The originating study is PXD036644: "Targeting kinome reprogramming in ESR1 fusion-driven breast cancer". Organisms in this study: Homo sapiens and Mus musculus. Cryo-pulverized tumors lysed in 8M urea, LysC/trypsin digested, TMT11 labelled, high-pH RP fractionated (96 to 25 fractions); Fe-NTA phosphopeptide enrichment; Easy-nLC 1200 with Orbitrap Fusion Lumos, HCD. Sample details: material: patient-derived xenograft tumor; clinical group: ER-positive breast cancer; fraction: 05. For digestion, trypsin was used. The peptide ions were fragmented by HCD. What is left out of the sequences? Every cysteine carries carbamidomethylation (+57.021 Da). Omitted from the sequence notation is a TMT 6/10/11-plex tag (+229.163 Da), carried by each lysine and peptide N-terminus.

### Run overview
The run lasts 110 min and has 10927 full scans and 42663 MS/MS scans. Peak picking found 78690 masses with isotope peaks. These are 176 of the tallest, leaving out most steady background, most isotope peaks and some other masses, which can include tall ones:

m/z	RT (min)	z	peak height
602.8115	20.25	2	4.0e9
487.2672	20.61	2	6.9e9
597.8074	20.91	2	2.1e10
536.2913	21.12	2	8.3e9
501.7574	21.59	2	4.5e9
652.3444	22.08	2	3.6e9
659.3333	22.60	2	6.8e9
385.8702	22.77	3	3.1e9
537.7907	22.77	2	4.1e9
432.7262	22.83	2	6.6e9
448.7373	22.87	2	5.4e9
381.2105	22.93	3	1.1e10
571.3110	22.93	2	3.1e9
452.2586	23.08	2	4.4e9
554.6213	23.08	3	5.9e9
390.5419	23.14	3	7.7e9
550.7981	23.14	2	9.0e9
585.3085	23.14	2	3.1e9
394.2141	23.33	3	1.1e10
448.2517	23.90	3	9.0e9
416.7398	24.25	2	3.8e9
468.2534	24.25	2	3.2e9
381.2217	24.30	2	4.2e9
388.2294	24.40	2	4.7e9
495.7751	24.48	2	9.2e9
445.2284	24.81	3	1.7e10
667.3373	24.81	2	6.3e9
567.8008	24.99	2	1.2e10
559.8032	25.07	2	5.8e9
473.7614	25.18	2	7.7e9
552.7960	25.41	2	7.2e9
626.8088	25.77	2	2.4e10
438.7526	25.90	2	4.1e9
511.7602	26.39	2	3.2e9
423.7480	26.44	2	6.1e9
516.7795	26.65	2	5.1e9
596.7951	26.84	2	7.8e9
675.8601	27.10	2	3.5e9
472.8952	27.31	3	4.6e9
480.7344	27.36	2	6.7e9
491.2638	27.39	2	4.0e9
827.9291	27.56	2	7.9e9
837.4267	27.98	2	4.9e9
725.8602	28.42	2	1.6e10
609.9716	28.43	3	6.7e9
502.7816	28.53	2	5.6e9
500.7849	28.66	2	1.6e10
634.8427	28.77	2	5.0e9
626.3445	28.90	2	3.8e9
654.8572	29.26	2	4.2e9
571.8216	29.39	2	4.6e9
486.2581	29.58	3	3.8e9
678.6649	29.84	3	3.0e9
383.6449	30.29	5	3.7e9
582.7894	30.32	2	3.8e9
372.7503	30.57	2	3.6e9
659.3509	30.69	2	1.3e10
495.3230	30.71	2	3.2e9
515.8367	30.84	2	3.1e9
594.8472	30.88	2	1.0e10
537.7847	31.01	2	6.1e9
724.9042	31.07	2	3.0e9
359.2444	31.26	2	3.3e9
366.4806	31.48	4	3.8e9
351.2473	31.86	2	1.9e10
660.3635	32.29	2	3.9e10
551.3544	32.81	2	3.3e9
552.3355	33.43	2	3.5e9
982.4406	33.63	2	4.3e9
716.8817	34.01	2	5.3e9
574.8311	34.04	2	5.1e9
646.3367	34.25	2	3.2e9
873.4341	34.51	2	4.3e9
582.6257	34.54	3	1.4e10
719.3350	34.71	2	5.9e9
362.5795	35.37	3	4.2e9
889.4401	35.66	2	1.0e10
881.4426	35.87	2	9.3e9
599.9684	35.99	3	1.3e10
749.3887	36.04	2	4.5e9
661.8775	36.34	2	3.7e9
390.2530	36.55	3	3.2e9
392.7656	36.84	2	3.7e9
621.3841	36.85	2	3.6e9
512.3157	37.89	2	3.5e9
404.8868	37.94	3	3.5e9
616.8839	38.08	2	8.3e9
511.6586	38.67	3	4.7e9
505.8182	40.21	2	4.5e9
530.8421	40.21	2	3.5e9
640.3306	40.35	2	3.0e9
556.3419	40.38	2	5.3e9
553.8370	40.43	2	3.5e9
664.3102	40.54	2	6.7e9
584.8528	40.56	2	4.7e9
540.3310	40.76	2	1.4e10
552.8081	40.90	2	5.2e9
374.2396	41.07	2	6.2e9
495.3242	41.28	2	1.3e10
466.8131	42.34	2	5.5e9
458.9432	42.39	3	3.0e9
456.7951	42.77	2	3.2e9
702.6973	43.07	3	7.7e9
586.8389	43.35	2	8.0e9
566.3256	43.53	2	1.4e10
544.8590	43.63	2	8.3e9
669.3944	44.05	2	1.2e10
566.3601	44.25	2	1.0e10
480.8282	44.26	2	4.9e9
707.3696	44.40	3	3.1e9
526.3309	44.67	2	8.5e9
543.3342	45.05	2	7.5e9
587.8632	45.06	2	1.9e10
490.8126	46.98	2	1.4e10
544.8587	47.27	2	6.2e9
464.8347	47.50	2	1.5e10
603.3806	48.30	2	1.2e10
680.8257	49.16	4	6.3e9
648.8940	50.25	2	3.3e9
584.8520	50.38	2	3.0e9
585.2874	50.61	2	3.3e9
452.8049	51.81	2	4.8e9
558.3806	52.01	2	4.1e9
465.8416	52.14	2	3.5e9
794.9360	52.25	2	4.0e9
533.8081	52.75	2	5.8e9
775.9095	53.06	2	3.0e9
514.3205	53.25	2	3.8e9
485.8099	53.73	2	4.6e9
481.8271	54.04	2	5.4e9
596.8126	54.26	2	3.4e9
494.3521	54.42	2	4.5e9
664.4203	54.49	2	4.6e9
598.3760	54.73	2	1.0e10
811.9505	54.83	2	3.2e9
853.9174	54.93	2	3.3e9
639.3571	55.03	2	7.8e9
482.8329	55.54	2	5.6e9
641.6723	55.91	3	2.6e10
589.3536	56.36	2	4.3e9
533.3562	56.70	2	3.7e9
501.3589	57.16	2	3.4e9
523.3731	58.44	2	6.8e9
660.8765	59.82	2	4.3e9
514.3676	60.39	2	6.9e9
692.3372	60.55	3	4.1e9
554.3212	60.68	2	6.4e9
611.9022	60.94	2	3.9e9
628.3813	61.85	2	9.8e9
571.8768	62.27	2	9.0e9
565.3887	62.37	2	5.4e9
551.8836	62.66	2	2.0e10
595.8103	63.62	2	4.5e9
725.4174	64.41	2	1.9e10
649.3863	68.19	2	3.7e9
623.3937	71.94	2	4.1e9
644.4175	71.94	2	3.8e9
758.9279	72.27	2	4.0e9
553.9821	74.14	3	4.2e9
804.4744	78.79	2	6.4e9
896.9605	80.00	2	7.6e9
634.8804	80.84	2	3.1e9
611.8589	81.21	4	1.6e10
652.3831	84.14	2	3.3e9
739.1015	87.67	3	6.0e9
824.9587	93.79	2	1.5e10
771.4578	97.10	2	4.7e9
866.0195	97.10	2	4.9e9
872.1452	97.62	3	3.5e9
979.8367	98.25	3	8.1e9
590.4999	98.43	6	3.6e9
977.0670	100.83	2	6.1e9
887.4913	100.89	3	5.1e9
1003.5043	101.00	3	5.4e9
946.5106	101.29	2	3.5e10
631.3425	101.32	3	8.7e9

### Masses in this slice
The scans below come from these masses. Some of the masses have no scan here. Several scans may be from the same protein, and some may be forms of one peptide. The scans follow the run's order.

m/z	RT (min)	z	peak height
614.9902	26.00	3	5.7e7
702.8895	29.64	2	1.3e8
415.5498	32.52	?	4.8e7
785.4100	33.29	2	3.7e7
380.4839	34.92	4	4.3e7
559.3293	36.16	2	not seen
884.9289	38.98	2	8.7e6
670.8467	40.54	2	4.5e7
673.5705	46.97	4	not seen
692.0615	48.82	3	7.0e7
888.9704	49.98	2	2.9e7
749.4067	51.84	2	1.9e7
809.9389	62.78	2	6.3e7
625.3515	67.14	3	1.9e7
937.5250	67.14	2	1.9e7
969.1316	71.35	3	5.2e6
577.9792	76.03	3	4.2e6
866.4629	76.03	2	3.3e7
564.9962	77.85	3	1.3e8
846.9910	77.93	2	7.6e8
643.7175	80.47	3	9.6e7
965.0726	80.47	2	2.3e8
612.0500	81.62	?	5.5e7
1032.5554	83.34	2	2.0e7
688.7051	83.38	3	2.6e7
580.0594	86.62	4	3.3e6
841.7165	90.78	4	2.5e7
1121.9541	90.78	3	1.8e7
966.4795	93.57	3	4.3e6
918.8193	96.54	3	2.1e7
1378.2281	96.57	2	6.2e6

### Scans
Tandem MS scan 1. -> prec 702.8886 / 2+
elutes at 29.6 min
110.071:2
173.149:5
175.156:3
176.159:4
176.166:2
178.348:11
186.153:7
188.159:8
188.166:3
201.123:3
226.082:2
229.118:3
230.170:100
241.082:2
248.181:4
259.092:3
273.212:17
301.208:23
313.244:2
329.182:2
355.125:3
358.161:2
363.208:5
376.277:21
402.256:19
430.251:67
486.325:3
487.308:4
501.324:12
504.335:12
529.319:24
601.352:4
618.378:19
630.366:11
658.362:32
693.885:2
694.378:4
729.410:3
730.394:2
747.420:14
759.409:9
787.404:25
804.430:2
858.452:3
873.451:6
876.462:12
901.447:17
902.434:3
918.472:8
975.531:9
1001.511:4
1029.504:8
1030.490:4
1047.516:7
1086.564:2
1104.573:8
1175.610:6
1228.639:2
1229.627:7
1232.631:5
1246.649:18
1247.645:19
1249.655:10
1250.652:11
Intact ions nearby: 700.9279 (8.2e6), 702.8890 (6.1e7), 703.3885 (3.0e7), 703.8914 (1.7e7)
Sequence: AEVEENQK 0.99
From: UDP-glucose:glycoprotein glucosyltransferase 1 (Uggt1, Q6P5E4, Mus musculus)
Peaks accounted for: internal-EV-CO 201.12 | internal-EV 229.12 | tag ion 230.17 | internal-EE-H2O 241.08 | internal-EE 259.09 | a1 273.21 | b1 301.21 | internal-EVE 358.16 | y1 376.28 | a2 402.26 | b2 430.25 | y2-H2O 486.33 | y2-NH3 487.31 | a3 501.32 | y2 504.34 | b3 529.32 | y3-NH3 601.35 | y3 618.38 | a4 630.37 | b4 658.36 | precursor-H2O++ 693.89 | precursor-NH3++ 694.38 | y4-H2O 729.41 | y4-NH3 730.39 | y4 747.42 | a5 759.41 | b5 787.40 | y5-H2O 858.45 | a6 873.45 | y5 876.46 | b6 901.45 | y6 975.53 | a7 1001.51 | b7 1029.50 | y7-H2O 1086.56 | y7 1104.57

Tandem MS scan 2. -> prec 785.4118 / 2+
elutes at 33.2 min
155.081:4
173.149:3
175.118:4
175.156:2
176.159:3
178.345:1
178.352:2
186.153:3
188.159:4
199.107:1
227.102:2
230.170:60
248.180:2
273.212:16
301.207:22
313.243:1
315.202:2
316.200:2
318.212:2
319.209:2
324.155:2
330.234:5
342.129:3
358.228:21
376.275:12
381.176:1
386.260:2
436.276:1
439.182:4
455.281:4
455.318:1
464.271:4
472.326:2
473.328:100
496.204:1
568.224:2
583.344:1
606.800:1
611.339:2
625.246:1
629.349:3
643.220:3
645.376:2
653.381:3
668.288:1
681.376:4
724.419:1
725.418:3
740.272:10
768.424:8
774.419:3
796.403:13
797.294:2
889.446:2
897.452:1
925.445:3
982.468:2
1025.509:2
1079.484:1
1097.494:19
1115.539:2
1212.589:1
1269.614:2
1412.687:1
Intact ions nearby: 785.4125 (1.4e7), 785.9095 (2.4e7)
Sequence: AGPPEDEGDPK 0.99
From: Proline-rich protein 12 (PRR12, Q9ULL5)
Peaks accounted for: internal-GP 155.08 | internal-PE-CO 199.11 | internal-PE 227.10 | tag ion 230.17 | a1 273.21 | b1 301.21 | internal-PPE 324.16 | a2 330.23 | internal-PED 342.13 | b2 358.23 | y1 376.28 | internal-GPPE 381.18 | internal-PPED 439.18 | b3 455.28 | y2-H2O 455.32 | y2 473.33 | internal-PPEDE 568.22 | y9++ 606.80 | internal-PPEDEG 625.25 | internal-PEDEGD 643.22 | y4 645.38 | a5 653.38 | b5 681.38 | y5 774.42 | b6 796.40 | y6 889.45 | a7 897.45 | b7 925.45 | b8 982.47 | b9-H2O 1079.48 | b9 1097.49 | y8 1115.54 | y9 1212.59 | y10 1269.61

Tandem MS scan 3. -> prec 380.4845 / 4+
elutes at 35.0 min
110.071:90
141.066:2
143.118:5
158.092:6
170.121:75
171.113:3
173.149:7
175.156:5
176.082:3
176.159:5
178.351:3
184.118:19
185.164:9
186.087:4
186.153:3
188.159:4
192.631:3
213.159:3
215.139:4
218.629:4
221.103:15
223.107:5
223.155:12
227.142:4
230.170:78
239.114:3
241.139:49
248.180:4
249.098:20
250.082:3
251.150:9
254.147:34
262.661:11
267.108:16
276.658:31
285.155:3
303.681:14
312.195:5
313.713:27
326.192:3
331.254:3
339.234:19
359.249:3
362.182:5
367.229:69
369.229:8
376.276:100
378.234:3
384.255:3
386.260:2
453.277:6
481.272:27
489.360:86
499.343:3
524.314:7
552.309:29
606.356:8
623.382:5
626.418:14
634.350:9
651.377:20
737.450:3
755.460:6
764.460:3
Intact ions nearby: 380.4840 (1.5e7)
Sequence: HNAVIEHLK 0.99
From: Nucleosome-remodeling factor subunit BPTF (BPTF, Q12830)
Peaks accounted for: imm(H) 110.07 | internal-AV-CO 143.12 | internal-NA-CO 158.09 | internal-AV 171.11 | b1++ 184.12 | internal-VI-CO 185.16 | internal-NA 186.09 | internal-VI 213.16 | internal-HL-CO 223.16 | tag ion 230.17 | internal-EH-CO 239.11 | b2++ 241.14 | internal-EH-H2O 249.10 | internal-HL 251.15 | internal-EH 267.11 | b3++ 276.66 | internal-NAV 285.16 | y3++ 313.71 | b4++ 326.19 | a1 339.23 | y1-NH3 359.25 | b1 367.23 | y4-H2O++ 369.23 | y1 376.28 | y4++ 378.23 | a2 453.28 | b2 481.27 | y2 489.36 | a3 524.31 | b3 552.31 | a4 623.38 | y3 626.42 | b4-NH3 634.35 | b4 651.38 | y4-H2O 737.45 | y4 755.46 | b5 764.46

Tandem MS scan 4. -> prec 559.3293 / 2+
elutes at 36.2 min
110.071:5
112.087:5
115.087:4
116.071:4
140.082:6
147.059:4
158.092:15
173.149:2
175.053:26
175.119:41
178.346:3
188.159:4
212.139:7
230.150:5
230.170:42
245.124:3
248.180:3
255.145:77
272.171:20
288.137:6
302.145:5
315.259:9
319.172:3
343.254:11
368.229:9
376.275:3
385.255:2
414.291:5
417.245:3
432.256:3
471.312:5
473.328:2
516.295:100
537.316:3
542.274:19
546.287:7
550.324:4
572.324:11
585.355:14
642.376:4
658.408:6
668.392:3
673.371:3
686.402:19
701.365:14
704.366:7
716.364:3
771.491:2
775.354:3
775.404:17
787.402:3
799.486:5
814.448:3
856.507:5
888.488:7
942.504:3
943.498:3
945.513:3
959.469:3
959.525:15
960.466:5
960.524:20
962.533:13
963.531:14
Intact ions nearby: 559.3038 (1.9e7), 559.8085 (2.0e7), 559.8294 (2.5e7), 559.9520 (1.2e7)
Sequence: LAGNTLGSR 0.99
From: E3 ubiquitin-protein ligase UBR5 (UBR5, O95071)
Peaks accounted for: imm(R-NH3) 112.09 | y1-NH3 158.09 | y1 175.12 | tag ion 230.17 | y2-NH3 245.12 | y3-NH3 302.15 | a1 315.26 | y3 319.17 | b1 343.25 | b2 414.29 | y4 432.26 | b3 471.31 | precursor-H2O++ 550.32 | b4 585.36 | a5 658.41 | b5-H2O 668.39 | b5 686.40 | y7 704.37 | a6 771.49 | y8 775.40 | b6 799.49 | b7 856.51

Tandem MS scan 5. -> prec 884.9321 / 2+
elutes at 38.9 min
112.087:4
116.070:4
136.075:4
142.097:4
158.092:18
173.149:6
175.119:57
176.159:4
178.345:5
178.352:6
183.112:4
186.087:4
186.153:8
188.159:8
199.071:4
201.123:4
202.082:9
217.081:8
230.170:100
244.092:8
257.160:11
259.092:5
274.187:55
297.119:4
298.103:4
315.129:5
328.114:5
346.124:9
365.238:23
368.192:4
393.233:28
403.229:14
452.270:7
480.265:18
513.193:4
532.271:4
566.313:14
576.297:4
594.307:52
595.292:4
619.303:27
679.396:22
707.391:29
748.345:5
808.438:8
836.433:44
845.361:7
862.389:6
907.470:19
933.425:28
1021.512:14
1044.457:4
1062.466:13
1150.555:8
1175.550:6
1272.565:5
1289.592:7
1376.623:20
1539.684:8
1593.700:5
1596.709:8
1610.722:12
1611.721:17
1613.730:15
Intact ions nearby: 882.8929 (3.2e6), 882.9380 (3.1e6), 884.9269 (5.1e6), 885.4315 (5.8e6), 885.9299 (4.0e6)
Sequence: YSNIEANESEEVR 0.99
From: Calpain small subunit 1 (CAPNS1, P04632)
Peaks accounted for: imm(R-NH3) 112.09 | imm(Y) 136.08 | y1-NH3 158.09 | y1 175.12 | internal-AN 186.09 | internal-ES-H2O 199.07 | internal-SN 202.08 | internal-ES 217.08 | tag ion 230.17 | internal-NE 244.09 | y2-NH3 257.16 | internal-EE 259.09 | y2 274.19 | internal-EAN-H2O 297.12 | internal-EAN 315.13 | internal-ESE-H2O 328.11 | internal-ESE 346.12 | a1 365.24 | b1 393.23 | y3 403.23 | a2 452.27 | b2 480.27 | y4 532.27 | a3 566.31 | b3-H2O 576.30 | b3 594.31 | y5 619.30 | a4 679.40 | b4 707.39 | y6 748.35 | a5 808.44 | b5 836.43 | y7-NH3 845.36 | y7 862.39 | b6 907.47 | y8 933.43 | b7 1021.51 | y9-H2O 1044.46 | y9 1062.47 | b8 1150.56 | y10 1175.55 | y11-NH3 1272.57 | y11 1289.59 | y12 1376.62

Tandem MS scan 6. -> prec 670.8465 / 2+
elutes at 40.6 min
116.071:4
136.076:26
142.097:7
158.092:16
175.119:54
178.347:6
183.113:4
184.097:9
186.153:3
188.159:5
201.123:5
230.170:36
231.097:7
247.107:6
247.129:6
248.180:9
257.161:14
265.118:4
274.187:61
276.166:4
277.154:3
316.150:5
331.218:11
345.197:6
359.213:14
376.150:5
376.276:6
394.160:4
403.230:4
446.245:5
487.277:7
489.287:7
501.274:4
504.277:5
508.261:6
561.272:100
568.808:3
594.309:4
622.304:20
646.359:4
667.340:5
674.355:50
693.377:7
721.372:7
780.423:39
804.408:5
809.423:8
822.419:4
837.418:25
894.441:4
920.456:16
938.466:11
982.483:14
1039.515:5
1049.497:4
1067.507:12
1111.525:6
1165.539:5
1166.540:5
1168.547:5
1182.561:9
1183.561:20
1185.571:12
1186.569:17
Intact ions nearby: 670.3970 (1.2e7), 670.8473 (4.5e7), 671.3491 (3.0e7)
Sequence: ESDIYTEVR 0.99
From: Cytoskeleton-associated protein 4 (CKAP4, Q07065)
Peaks accounted for: imm(Y) 136.08 | y1-NH3 158.09 | y1 175.12 | tag ion 230.17 | internal-TE 231.10 | internal-YT-H2O 247.11 | y2-NH3 257.16 | internal-YT 265.12 | y2 274.19 | internal-IY 277.15 | internal-SDI 316.15 | a1 331.22 | b1 359.21 | internal-YTE-H2O 376.15 | internal-YTE 394.16 | y3 403.23 | b2 446.25 | y4 504.28 | b3 561.27 | a4 646.36 | y5 667.34 | b4 674.36 | y6 780.42 | a5 809.42 | b5 837.42 | b6-H2O 920.46 | b6 938.47 | y8 982.48 | a7 1039.52 | b7-H2O 1049.50 | b7 1067.51

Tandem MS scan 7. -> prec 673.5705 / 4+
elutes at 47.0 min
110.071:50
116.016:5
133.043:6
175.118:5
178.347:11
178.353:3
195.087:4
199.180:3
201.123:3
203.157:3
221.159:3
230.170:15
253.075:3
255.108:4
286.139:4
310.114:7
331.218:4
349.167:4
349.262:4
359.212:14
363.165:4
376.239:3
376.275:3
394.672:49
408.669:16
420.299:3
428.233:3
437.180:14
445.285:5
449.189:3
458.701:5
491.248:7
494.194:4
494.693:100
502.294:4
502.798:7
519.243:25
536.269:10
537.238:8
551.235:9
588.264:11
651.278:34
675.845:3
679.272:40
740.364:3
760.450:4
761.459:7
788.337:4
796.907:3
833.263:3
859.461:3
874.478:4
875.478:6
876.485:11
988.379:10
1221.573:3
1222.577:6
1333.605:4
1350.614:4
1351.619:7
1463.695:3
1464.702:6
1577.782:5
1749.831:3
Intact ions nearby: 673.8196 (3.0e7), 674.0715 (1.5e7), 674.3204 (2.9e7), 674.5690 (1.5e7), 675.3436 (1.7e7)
Sequence: no peptide assigned

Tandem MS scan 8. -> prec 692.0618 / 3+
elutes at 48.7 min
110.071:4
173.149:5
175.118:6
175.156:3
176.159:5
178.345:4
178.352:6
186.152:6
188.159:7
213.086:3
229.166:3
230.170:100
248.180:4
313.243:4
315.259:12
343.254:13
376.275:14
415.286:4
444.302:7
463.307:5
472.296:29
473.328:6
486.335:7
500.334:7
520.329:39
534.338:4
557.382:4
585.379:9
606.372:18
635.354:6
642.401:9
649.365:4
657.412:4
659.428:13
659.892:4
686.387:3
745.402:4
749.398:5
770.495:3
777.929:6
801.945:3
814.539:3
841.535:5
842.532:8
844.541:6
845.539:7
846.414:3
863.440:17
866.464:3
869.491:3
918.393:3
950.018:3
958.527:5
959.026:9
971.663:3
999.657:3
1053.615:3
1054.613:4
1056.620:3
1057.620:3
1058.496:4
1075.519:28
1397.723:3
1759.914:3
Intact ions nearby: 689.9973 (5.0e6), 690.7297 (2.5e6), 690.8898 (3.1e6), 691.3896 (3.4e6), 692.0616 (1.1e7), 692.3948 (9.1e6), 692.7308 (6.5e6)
Sequence: LELGKPDNNDGSK 0.99
From: E3 ubiquitin-protein ligase UBR5 (UBR5, O95071)
Peaks accounted for: internal-PD 213.09 | tag ion 230.17 | a1 315.26 | b1 343.25 | y1 376.28 | internal-GK 415.29 | a2 444.30 | y2 463.31 | b2 472.30 | b5++ 500.33 | y3 520.33 | a3 557.38 | b3 585.38 | b7++ 606.37 | y4 635.35 | b4 642.40 | internal-ELGK 657.41 | precursor-NH3+++ 686.39 | y10++ 745.40 | y5 749.40 | b10++ 777.93 | y11++ 801.95 | y6-NH3 846.41 | y6 863.44 | y12++ 866.46 | a5 971.66 | b5 999.66 | y8-NH3 1058.50 | y8 1075.52

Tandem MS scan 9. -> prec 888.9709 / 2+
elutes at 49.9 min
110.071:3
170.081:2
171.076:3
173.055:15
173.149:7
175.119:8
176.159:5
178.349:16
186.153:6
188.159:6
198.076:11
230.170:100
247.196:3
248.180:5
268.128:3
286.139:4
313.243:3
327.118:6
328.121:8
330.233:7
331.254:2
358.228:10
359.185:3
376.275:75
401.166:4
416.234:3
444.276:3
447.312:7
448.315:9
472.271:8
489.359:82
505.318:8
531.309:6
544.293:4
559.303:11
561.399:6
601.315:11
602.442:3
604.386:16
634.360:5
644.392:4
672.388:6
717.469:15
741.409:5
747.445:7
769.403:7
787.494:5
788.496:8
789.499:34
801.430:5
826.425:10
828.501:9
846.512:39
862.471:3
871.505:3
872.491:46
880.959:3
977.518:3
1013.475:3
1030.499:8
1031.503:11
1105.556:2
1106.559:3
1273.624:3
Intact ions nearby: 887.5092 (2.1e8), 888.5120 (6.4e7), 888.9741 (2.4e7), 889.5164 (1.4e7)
Sequence: QNSIENDIEEK 0.99
From: Nucleosome-remodeling factor subunit BPTF (BPTF, Q12830)
Peaks accounted for: tag ion 230.17 | a1 330.23 | b1 358.23 | y1 376.28 | a2 444.28 | b2 472.27 | y2 505.32 | a3 531.31 | b3 559.30 | y8-NH3++ 601.32 | y3 634.36 | a4 644.39 | b4 672.39 | y4 747.45 | b5 801.43 | y5 862.47 | b7-NH3 1013.48 | b7 1030.50 | y7 1105.56 | y7 isotope 1106.56

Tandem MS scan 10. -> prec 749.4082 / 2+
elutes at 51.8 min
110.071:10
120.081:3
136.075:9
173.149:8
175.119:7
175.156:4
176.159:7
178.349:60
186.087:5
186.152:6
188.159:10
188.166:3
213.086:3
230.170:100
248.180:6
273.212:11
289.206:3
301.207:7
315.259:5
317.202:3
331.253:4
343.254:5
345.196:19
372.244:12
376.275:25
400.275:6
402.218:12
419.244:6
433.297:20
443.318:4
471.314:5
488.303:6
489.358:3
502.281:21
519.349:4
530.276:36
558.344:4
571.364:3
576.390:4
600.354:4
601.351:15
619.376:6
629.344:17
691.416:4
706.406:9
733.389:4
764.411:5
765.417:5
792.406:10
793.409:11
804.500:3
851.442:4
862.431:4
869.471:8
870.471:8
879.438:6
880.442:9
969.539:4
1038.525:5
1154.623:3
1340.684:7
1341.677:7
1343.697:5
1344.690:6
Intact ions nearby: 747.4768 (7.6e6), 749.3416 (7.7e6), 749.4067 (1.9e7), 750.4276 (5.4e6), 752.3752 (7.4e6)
Sequence: DGQVYSWGK 0.99
From: E3 ubiquitin-protein ligase HERC2 (HERC2, O95714)
Peaks accounted for: imm(Y) 136.08 | tag ion 230.17 | a1 317.20 | b1 345.20 | y1 376.28 | b2 402.22 | y2 433.30 | a3 502.28 | b3 530.28 | a4 601.35 | y3 619.38 | b4 629.34 | y4 706.41 | a5 764.41 | b5 792.41 | a6 851.44 | y5 869.47 | y5 isotope 870.47 | b6 879.44

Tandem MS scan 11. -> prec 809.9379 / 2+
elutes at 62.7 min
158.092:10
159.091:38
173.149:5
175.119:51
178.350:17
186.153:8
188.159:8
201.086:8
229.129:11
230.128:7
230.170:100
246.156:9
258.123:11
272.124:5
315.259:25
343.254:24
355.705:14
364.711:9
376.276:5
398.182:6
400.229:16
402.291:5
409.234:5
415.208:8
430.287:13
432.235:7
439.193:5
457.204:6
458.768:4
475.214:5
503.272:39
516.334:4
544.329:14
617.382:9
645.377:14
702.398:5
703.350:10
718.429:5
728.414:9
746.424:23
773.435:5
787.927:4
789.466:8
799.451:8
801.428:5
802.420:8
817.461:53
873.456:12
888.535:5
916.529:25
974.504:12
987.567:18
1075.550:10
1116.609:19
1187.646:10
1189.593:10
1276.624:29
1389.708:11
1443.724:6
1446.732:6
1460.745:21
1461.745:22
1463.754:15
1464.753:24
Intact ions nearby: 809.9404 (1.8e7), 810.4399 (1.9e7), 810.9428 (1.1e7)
Sequence: LSNTTAVAEAWAR 0.99
From: Tubulin alpha-1C chain (TUBA1C, Q9BQE3)
Peaks accounted for: y1-NH3 158.09 | imm(W) 159.09 | y1 175.12 | internal-AE 201.09 | y2-NH3 229.13 | internal-AW-CO 230.13 | tag ion 230.17 | y2 246.16 | internal-AW 258.12 | internal-AEA 272.12 | a1 315.26 | b1 343.25 | a2 402.29 | y3-NH3 415.21 | b2 430.29 | y3 432.24 | y4 503.27 | a3 516.33 | b3 544.33 | a4 617.38 | b4 645.38 | y6 703.35 | a5 718.43 | b5-H2O 728.41 | b5 746.42 | a6 789.47 | b6-H2O 799.45 | precursor-NH3++ 801.43 | y7 802.42 | b6 817.46 | y8 873.46 | a7 888.54 | b7 916.53 | y9 974.50 | b8 987.57 | y10 1075.55 | b9 1116.61 | b10 1187.65 | y11 1189.59 | y12 1276.62

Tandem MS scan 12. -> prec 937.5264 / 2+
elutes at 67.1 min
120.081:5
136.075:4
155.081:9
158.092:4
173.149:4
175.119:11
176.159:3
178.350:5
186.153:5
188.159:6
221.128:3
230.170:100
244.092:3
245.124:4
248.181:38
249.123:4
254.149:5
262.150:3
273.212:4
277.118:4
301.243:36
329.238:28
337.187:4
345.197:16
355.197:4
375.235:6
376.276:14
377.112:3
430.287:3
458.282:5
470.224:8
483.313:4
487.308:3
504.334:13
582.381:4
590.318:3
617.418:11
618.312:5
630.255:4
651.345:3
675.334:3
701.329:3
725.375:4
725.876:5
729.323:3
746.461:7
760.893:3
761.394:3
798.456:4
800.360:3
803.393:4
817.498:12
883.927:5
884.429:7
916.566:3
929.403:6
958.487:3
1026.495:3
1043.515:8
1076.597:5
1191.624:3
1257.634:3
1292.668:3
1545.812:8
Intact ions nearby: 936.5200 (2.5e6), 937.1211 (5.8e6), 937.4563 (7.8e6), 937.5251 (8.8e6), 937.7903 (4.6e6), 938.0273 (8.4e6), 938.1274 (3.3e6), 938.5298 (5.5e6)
Sequence: VPGVTDCVAEIQK 0.99
From: Nucleosome-remodeling factor subunit BPTF (BPTF, Q12830)
Peaks accounted for: tag ion 230.17 | internal-PGV 254.15 | a1 301.24 | b1 329.24 | internal-PGVT 355.20 | y1 376.28 | internal-TDC 377.11 | internal-PGVTD 470.22 | b3 483.31 | y2-NH3 487.31 | y2 504.33 | b4 582.38 | y3 617.42 | internal-PGVTDC 630.26 | y4 746.46 | b6 798.46 | y5 817.50 | y6 916.57 | b7 958.49 | y7 1076.60 | y8 1191.62 | b10 1257.63 | y9 1292.67 | y12 1545.81

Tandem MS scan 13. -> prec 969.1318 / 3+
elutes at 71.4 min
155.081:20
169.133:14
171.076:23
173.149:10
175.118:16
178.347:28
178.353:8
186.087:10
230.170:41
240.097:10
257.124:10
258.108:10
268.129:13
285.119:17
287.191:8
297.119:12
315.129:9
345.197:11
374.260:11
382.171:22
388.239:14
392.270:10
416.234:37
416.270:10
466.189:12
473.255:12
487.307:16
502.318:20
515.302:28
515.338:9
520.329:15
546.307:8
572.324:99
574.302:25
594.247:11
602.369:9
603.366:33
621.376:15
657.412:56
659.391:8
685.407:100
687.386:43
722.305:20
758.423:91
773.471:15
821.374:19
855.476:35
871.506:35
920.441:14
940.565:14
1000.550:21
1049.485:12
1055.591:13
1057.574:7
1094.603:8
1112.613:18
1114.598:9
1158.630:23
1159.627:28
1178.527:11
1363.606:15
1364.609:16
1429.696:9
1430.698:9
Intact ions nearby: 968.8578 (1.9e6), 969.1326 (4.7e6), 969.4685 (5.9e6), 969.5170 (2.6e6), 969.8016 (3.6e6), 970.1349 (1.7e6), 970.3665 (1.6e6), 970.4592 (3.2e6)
Sequence: DQTLAIEGGAEDLGQEEVVQQCMR 0.99
From: Proline-rich protein 12 (PRR12, Q9ULL5)
Peaks accounted for: y1 175.12 | internal-GGA 186.09 | tag ion 230.17 | internal-GAE-H2O 240.10 | internal-GAE 258.11 | internal-GQE-H2O 297.12 | internal-GQE 315.13 | b1 345.20 | y3 466.19 | b2 473.26 | a3 546.31 | b3 574.30 | y4 594.25 | a4 659.39 | b4 687.39 | y5 722.31 | b5 758.42 | y6 821.37 | b6 871.51 | y7 920.44 | b7 1000.55 | y8 1049.49 | b8 1057.57 | b9 1114.60 | y9 1178.53 | y11 1363.61 | y11 isotope 1364.61 | b12 1429.70 | b12 isotope 1430.70

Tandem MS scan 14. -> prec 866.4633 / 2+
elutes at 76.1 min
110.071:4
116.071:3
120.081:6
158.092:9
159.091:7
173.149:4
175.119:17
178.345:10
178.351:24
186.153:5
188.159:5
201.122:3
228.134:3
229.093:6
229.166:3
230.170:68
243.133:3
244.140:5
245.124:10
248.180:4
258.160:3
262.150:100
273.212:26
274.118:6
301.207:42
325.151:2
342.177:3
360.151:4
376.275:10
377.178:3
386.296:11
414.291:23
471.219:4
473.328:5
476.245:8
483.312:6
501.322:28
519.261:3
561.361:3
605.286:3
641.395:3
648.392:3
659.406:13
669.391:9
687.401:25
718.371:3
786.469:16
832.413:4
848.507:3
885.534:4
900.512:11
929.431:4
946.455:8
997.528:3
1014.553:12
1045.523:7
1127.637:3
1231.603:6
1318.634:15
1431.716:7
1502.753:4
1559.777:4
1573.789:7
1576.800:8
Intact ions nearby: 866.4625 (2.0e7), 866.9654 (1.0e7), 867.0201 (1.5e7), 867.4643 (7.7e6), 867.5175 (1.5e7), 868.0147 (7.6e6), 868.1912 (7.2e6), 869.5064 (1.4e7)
Sequence: AISWVNNLEVDSR 0.99
From: UDP-glucose:glycoprotein glucosyltransferase 1 (Uggt1, Q6P5E4, Mus musculus)
Peaks accounted for: y1-NH3 158.09 | imm(W) 159.09 | y1 175.12 | internal-IS 201.12 | internal-NL 228.13 | internal-NN 229.09 | tag ion 230.17 | internal-LE 243.13 | y2-H2O 244.14 | y2-NH3 245.12 | y2 262.15 | a1 273.21 | internal-SW 274.12 | b1 301.21 | internal-NNL 342.18 | y3-NH3 360.15 | y3 377.18 | a2 386.30 | b2 414.29 | internal-NNLE 471.22 | a3 473.33 | y4 476.25 | b3-H2O 483.31 | b3 501.32 | y5 605.29 | a4 659.41 | b4-H2O 669.39 | b4 687.40 | y6 718.37 | b5 786.47 | y7 832.41 | b6 900.51 | y8-NH3 929.43 | y8 946.46 | b7-NH3 997.53 | b7 1014.55 | y9 1045.52 | b8 1127.64 | y10 1231.60 | y11 1318.63 | y12 1431.72

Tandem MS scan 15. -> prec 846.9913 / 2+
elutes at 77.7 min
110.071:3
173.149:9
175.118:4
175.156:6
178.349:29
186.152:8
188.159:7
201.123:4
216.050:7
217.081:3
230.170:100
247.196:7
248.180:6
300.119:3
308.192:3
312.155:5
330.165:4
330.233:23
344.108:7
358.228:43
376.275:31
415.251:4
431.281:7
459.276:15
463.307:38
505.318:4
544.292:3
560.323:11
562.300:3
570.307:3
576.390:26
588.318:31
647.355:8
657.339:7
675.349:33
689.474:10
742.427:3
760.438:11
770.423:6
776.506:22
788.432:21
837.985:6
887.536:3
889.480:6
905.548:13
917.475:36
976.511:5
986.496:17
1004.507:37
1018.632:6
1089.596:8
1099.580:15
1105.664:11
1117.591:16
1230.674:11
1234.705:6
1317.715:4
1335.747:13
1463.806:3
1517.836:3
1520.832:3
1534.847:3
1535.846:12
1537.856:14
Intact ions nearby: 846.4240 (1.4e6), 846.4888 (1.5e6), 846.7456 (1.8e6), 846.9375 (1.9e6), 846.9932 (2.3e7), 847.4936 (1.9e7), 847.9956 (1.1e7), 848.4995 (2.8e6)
Sequence: QTESLESLLSK 0.99
From: Cytoskeleton-associated protein 4 (CKAP4, Q07065)
Peaks accounted for: internal-SL 201.12 | internal-ES 217.08 | tag ion 230.17 | internal-ESL-H2O 312.16 | internal-ESL 330.17 | a1 330.23 | b1 358.23 | y1 376.28 | a2 431.28 | b2 459.28 | y2 463.31 | a3 560.32 | b3-H2O 570.31 | y3 576.39 | b3 588.32 | a4 647.36 | b4-H2O 657.34 | b4 675.35 | y4 689.47 | a5 760.44 | b5-H2O 770.42 | y5 776.51 | b5 788.43 | precursor-H2O++ 837.99 | y6-H2O 887.54 | a6 889.48 | y6 905.55 | b6 917.48 | a7 976.51 | b7-H2O 986.50 | b7 1004.51 | y7 1018.63 | a8 1089.60 | b8-H2O 1099.58 | y8 1105.66 | b8 1117.59 | b9 1230.67 | y9 1234.71 | b10 1317.72 | y10 1335.75

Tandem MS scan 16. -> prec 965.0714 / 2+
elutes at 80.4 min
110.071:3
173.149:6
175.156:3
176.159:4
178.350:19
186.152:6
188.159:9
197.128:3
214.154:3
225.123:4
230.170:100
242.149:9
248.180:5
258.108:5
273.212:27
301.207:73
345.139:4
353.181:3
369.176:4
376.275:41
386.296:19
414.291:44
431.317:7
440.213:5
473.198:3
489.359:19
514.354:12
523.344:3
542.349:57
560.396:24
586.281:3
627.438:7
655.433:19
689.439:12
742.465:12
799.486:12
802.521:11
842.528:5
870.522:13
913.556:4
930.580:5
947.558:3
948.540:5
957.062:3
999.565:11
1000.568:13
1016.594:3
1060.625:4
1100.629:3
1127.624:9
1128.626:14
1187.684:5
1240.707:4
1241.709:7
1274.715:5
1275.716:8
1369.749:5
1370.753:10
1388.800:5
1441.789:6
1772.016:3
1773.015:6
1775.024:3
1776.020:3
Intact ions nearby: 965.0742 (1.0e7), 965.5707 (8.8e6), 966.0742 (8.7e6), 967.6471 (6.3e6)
Sequence: AIQLSGAEQLEALK 0.99
From: COP9 signalosome complex subunit 4 (COPS4, Q9BT78)
Peaks accounted for: internal-IQ-CO 214.15 | tag ion 230.17 | internal-IQ 242.15 | internal-EQ 258.11 | a1 273.21 | b1 301.21 | internal-SGAE 345.14 | y1 376.28 | a2 386.30 | b2 414.29 | y2 489.36 | a3 514.35 | b3 542.35 | y3 560.40 | a4 627.44 | b4 655.43 | y4 689.44 | b5 742.47 | b6 799.49 | y5 802.52 | a7 842.53 | b7 870.52 | y6-NH3 913.56 | y6 930.58 | b8 999.57 | b8 isotope 1000.57 | b9 1127.62 | y9 1187.68 | b10 1240.71 | y10 1274.72 | b11 1369.75

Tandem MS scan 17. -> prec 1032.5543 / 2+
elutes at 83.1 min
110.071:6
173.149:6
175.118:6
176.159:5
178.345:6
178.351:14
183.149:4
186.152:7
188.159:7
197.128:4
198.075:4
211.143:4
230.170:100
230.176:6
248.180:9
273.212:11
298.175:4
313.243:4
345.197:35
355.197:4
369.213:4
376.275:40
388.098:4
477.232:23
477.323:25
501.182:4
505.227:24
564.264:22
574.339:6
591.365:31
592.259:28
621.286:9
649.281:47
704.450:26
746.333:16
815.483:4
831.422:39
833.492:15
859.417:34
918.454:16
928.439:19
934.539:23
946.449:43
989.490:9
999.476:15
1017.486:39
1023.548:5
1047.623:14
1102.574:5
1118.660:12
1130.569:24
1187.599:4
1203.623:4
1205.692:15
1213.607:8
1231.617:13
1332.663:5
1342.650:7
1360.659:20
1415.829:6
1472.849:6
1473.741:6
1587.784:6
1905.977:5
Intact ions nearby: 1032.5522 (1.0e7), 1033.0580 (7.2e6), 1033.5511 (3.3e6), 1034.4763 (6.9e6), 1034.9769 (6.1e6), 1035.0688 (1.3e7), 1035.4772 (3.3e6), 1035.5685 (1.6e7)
Sequence: DCSGPLSALTELNTK 0.99
From: Vesicle transport protein SEC20 (BNIP1, Q12981)
Peaks accounted for: internal-PL-CO 183.15 | internal-PL 211.14 | tag ion 230.17 | internal-PLS 298.18 | b1 345.20 | internal-SGPL 355.20 | internal-PLSA 369.21 | y1 376.28 | a2 477.23 | y2 477.32 | b2 505.23 | a3 564.26 | y3-NH3 574.34 | y3 591.37 | b3 592.26 | a4 621.29 | b4 649.28 | y4 704.45 | b5 746.33 | y5-H2O 815.48 | a6 831.42 | y5 833.49 | b6 859.42 | a7 918.45 | b7-H2O 928.44 | y6 934.54 | b7 946.45 | a8 989.49 | b8-H2O 999.48 | b8 1017.49 | precursor-H2O++ 1023.55 | y7 1047.62 | a9 1102.57 | y8 1118.66 | b9 1130.57 | a10 1203.62 | y9 1205.69 | b10-H2O 1213.61 | b10 1231.62 | a11 1332.66 | b11-H2O 1342.65 | b11 1360.66 | y11 1415.83 | y12 1472.85 | b12 1473.74 | b13 1587.78

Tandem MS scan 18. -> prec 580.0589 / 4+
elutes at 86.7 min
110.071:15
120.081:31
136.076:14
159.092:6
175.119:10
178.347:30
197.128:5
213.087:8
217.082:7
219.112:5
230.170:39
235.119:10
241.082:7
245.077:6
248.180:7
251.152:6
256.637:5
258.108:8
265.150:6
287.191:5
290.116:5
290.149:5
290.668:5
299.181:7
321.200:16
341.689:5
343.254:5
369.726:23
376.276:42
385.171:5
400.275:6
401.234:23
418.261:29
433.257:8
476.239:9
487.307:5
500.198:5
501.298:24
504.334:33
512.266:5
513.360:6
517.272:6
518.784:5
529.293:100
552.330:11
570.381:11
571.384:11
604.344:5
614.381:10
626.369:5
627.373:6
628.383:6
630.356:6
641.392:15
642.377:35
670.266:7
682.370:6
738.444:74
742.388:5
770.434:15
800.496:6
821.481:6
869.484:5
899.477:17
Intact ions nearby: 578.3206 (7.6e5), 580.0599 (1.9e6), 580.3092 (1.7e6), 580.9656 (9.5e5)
Sequence: GNQLQEFAAM[+15.9949]LMPHQK 0.90; else GNQLQEFAAMLM[+15.9949]PHQK 0.05
From: COP9 signalosome complex subunit 4 (COPS4, Q9BT78)
Peaks accounted for, assuming the first: imm(H) 110.07 | imm(F) 120.08 | internal-FA 219.11 | tag ion 230.17 | internal-PH 235.12 | internal-QE 258.11 | b1 287.19 | internal-AAM[+15.9949] 290.12 | internal-FAA 290.15 | y3++ 321.20 | y4++ 369.73 | y1 376.28 | b2 401.23 | y2-NH3 487.31 | a3 501.30 | y2 504.33 | b3-NH3 512.27 | b3 529.29 | a4 614.38 | y3 641.39 | b4 642.38 | y4 738.44 | b5 770.43 | y5 869.48 | b6 899.48

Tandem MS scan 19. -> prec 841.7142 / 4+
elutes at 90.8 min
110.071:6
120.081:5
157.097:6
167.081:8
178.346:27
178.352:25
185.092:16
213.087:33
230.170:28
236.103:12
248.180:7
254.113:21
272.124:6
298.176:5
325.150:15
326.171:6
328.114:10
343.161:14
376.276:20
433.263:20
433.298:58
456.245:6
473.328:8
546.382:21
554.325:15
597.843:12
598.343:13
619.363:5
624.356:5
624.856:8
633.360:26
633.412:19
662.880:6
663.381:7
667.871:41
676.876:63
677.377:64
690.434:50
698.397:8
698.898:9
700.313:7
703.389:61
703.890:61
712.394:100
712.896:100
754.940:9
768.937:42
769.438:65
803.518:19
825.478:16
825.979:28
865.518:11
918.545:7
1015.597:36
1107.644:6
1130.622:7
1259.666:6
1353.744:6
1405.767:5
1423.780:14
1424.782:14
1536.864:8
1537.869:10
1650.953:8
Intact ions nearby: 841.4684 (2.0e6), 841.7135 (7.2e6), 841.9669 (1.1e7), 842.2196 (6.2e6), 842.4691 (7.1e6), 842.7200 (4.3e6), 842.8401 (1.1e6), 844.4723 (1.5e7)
Sequence: KYDLESASAILPSSAIEDPDLGSLGK 0.99
From: Rab11 family-interacting protein 5 (RAB11FIP5, Q9BXF6)
Peaks accounted for: internal-PS-CO 157.10 | internal-PS-H2O 167.08 | internal-PS 185.09 | internal-DP 213.09 | tag ion 230.17 | internal-PSS-H2O 254.11 | internal-PSS 272.12 | internal-LPS 298.18 | internal-PDL 326.17 | internal-DPD 328.11 | internal-PSSA 343.16 | y1 376.28 | b3++ 433.26 | y2 433.30 | internal-PSSAI 456.25 | y3 546.38 | b5++ 554.33 | b6++ 597.84 | b6++ isotope 598.34 | b7-H2O++ 624.36 | b7-H2O++ isotope 624.86 | b7++ 633.36 | y4 633.41 | b8-H2O++ 667.87 | b8++ 676.88 | b8++ isotope 677.38 | y5 690.43 | b9-H2O++ 703.39 | b9-H2O++ isotope 703.89 | b9++ 712.39 | b9++ isotope 712.90 | b10++ 768.94 | b10++ isotope 769.44 | y6 803.52 | b11++ 825.48 | b11++ isotope 825.98 | b3 865.52 | y7 918.55 | y8 1015.60 | b5 1107.64 | y9 1130.62 | y10 1259.67 | b9-H2O 1405.77 | b9 1423.78 | b9 isotope 1424.78 | b10 1536.86 | b10 isotope 1537.87

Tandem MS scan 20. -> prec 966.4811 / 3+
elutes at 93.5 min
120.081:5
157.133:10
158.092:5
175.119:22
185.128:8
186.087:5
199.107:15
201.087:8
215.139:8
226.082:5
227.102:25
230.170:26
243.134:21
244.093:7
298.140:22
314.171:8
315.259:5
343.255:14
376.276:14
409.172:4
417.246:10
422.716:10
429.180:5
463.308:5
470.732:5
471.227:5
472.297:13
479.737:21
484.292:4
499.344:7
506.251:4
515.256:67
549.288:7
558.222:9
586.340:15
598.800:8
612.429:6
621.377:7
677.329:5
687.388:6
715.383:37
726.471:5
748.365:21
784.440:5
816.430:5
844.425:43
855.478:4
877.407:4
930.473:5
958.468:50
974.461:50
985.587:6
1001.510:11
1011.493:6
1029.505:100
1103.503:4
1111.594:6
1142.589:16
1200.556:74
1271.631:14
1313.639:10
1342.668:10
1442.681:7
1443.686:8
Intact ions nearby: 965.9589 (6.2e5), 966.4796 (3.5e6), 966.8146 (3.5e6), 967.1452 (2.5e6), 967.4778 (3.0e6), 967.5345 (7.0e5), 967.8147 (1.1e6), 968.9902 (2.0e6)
Sequence: IENEENAIEAIELPEPEAMELER 0.99
From: Small subunit processome component 20 homolog (UTP20, O75691)
Peaks accounted for: internal-AI-CO 157.13 | y1-NH3 158.09 | y1 175.12 | internal-AI 185.13 | internal-NA 186.09 | internal-PE-CO 199.11 | internal-EA 201.09 | internal-IE-CO 215.14 | internal-EN-H2O 226.08 | internal-PE 227.10 | tag ion 230.17 | internal-IE 243.13 | internal-EN 244.09 | internal-PEA 298.14 | internal-AIE 314.17 | a1 315.26 | b1 343.26 | y3 417.25 | internal-PEAM 429.18 | b2 472.30 | internal-PEAME 558.22 | b3 586.34 | y5 677.33 | a4 687.39 | b4 715.38 | y6 748.37 | a5 816.43 | b5 844.43 | y7 877.41 | a6 930.47 | b6 958.47 | y8 974.46 | a7 1001.51 | b7-H2O 1011.49 | b7 1029.51 | y9 1103.50 | b8 1142.59 | y10 1200.56 | b9 1271.63 | y11 1313.64 | b10 1342.67 | y12 1442.68 | y12 isotope 1443.69

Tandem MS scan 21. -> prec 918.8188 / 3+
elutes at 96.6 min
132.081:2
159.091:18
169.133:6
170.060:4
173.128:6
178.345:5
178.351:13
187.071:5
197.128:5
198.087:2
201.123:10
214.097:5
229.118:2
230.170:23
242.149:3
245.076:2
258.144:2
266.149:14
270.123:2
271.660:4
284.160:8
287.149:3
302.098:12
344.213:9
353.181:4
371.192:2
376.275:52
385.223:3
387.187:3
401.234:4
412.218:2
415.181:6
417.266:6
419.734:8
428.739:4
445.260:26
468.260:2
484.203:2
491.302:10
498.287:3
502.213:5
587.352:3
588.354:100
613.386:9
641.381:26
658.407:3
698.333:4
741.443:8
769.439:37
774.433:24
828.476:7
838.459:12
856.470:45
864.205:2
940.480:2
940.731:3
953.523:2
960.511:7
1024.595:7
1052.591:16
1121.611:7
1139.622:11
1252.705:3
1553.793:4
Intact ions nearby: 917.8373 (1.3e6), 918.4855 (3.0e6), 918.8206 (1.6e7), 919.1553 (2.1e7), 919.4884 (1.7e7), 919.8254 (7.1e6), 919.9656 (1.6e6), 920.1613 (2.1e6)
Sequence: NTPVQSPVSLGEDLQWWPDK 0.99
From: E3 ubiquitin-protein ligase UBR5 (UBR5, O95071)
Peaks accounted for: imm(W) 159.09 | internal-PV-CO 169.13 | internal-SL-CO 173.13 | internal-GE 187.07 | internal-PV 197.13 | internal-SL 201.12 | internal-DL 229.12 | tag ion 230.17 | internal-LQ 242.15 | internal-ED 245.08 | internal-SLG 258.14 | internal-SPV-H2O 266.15 | internal-SPV 284.16 | internal-GED 302.10 | b1 344.21 | internal-SPVS 371.19 | y1 376.28 | internal-SLGE 387.19 | internal-PVQS 412.22 | internal-LGED 415.18 | a2 417.27 | b2 445.26 | y2 491.30 | y3 588.35 | a4 613.39 | b4 641.38 | a5 741.44 | b5 769.44 | y4 774.43 | a6 828.48 | b6-H2O 838.46 | b6 856.47 | b7 953.52 | y5 960.51 | a8 1024.60 | b8 1052.59 | b9-H2O 1121.61 | b9 1139.62 | b10 1252.71 | b13 1553.79

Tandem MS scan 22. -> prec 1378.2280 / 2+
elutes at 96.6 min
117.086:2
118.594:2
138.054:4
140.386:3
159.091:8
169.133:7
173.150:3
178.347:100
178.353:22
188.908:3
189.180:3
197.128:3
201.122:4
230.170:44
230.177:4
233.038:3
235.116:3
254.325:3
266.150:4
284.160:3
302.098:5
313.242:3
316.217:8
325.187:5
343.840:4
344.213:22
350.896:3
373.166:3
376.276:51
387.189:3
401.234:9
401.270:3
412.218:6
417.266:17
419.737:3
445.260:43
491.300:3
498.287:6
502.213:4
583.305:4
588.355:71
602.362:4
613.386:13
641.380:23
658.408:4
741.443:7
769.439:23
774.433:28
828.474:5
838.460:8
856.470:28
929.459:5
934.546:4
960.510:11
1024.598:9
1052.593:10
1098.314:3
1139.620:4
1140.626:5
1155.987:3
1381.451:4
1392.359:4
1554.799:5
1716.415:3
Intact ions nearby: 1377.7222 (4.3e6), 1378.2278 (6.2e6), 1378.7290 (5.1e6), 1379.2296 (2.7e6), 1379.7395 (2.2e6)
Sequence: NTPVQSPVSLGEDLQWWPDK with an M+1 precursor 0.98
From: E3 ubiquitin-protein ligase UBR5 (UBR5, O95071)
Peaks accounted for: imm(W) 159.09 | internal-PV-CO 169.13 | internal-PV 197.13 | internal-SL 201.12 | tag ion 230.17 | internal-SPV-H2O 266.15 | internal-SPV 284.16 | internal-GED 302.10 | a1 316.22 | internal-PVQ 325.19 | b1 344.21 | internal-WW 373.17 | y1 376.28 | internal-SLGE 387.19 | internal-PVQS 412.22 | a2 417.27 | b2 445.26 | y2 491.30 | internal-PVSLGE 583.31 | y3 588.36 | a4 613.39 | b4 641.38 | a5 741.44 | b5 769.44 | y4 774.43 | a6 828.47 | b6-H2O 838.46 | b6 856.47 | y5 960.51 | a8 1024.60 | b8 1052.59 | b9 1139.62 | b9 isotope 1140.63

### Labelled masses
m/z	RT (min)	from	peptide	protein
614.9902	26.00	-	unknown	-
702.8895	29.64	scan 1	AEVEENQK	Uggt1
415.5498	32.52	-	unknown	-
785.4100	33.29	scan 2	AGPPEDEGDPK	PRR12
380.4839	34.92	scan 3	HNAVIEHLK	BPTF
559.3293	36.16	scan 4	LAGNTLGSR	UBR5
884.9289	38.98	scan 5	YSNIEANESEEVR	CAPNS1
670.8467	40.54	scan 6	ESDIYTEVR	CKAP4
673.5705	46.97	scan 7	unknown	-
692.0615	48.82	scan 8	LELGKPDNNDGSK	UBR5
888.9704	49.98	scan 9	QNSIENDIEEK	BPTF
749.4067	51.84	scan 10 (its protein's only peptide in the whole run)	DGQVYSWGK	HERC2 (rests on one peptide)
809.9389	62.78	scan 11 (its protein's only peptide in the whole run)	LSNTTAVAEAWAR	TUBA1C (rests on one peptide)
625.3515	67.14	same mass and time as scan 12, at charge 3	VPGVTDCVAEIQK	BPTF
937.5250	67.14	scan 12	VPGVTDCVAEIQK	BPTF
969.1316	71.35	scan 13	DQTLAIEGGAEDLGQEEVVQQCMR	PRR12
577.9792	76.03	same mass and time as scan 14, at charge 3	AISWVNNLEVDSR	Uggt1
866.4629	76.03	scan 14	AISWVNNLEVDSR	Uggt1
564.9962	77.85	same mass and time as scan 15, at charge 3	QTESLESLLSK	CKAP4
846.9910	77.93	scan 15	QTESLESLLSK	CKAP4
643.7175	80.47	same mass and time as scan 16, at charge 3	AIQLSGAEQLEALK	COPS4
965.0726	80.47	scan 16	AIQLSGAEQLEALK	COPS4
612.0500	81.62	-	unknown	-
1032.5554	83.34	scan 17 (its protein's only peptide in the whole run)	DCSGPLSALTELNTK	BNIP1 (rests on one peptide)
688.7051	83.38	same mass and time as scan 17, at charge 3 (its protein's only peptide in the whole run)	DCSGPLSALTELNTK	BNIP1 (rests on one peptide)
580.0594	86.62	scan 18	GNQLQEFAAM[+15.9949]LMPHQK (site uncertain)	COPS4
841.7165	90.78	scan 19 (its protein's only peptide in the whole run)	KYDLESASAILPSSAIEDPDLGSLGK	RAB11FIP5 (rests on one peptide)
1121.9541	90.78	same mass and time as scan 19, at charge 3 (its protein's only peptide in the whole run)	KYDLESASAILPSSAIEDPDLGSLGK	RAB11FIP5 (rests on one peptide)
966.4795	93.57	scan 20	IENEENAIEAIELPEPEAMELER	UTP20
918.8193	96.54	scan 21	NTPVQSPVSLGEDLQWWPDK	UBR5
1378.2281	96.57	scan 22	NTPVQSPVSLGEDLQWWPDK with an M+1 precursor	UBR5

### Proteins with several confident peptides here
- Scans 1 and 14: 2 peptides of UDP-glucose:glycoprotein glucosyltransferase 1 (Uggt1, Q6P5E4, Mus musculus). These scans cover residues 371-378 and 457-469 of its 1551 residues.
- Scans 2 and 13: 2 peptides of Proline-rich protein 12 (PRR12, Q9ULL5). These scans cover residues 965-975 and 1987-2010 of its 2036 residues.
- Scans 3, 9 and 12: 3 peptides of Nucleosome-remodeling factor subunit BPTF (BPTF, Q12830). These scans cover residues 439-451, 1308-1318 and 2670-2678 of its 3046 residues.
- Scans 4, 8, 21 and 22: 3 peptides of E3 ubiquitin-protein ligase UBR5 (UBR5, O95071). These scans cover residues 79-91, 123-131 and 347-366 of its 2799 residues.
- Scans 6 and 15: 2 peptides of Cytoskeleton-associated protein 4 (CKAP4, Q07065). These scans cover residues 318-326 and 430-440 of its 602 residues.
- Scans 16 and 18: 2 peptides of COP9 signalosome complex subunit 4 (COPS4, Q9BT78). These scans cover residues 33-46 and 275-290 of its 406 residues.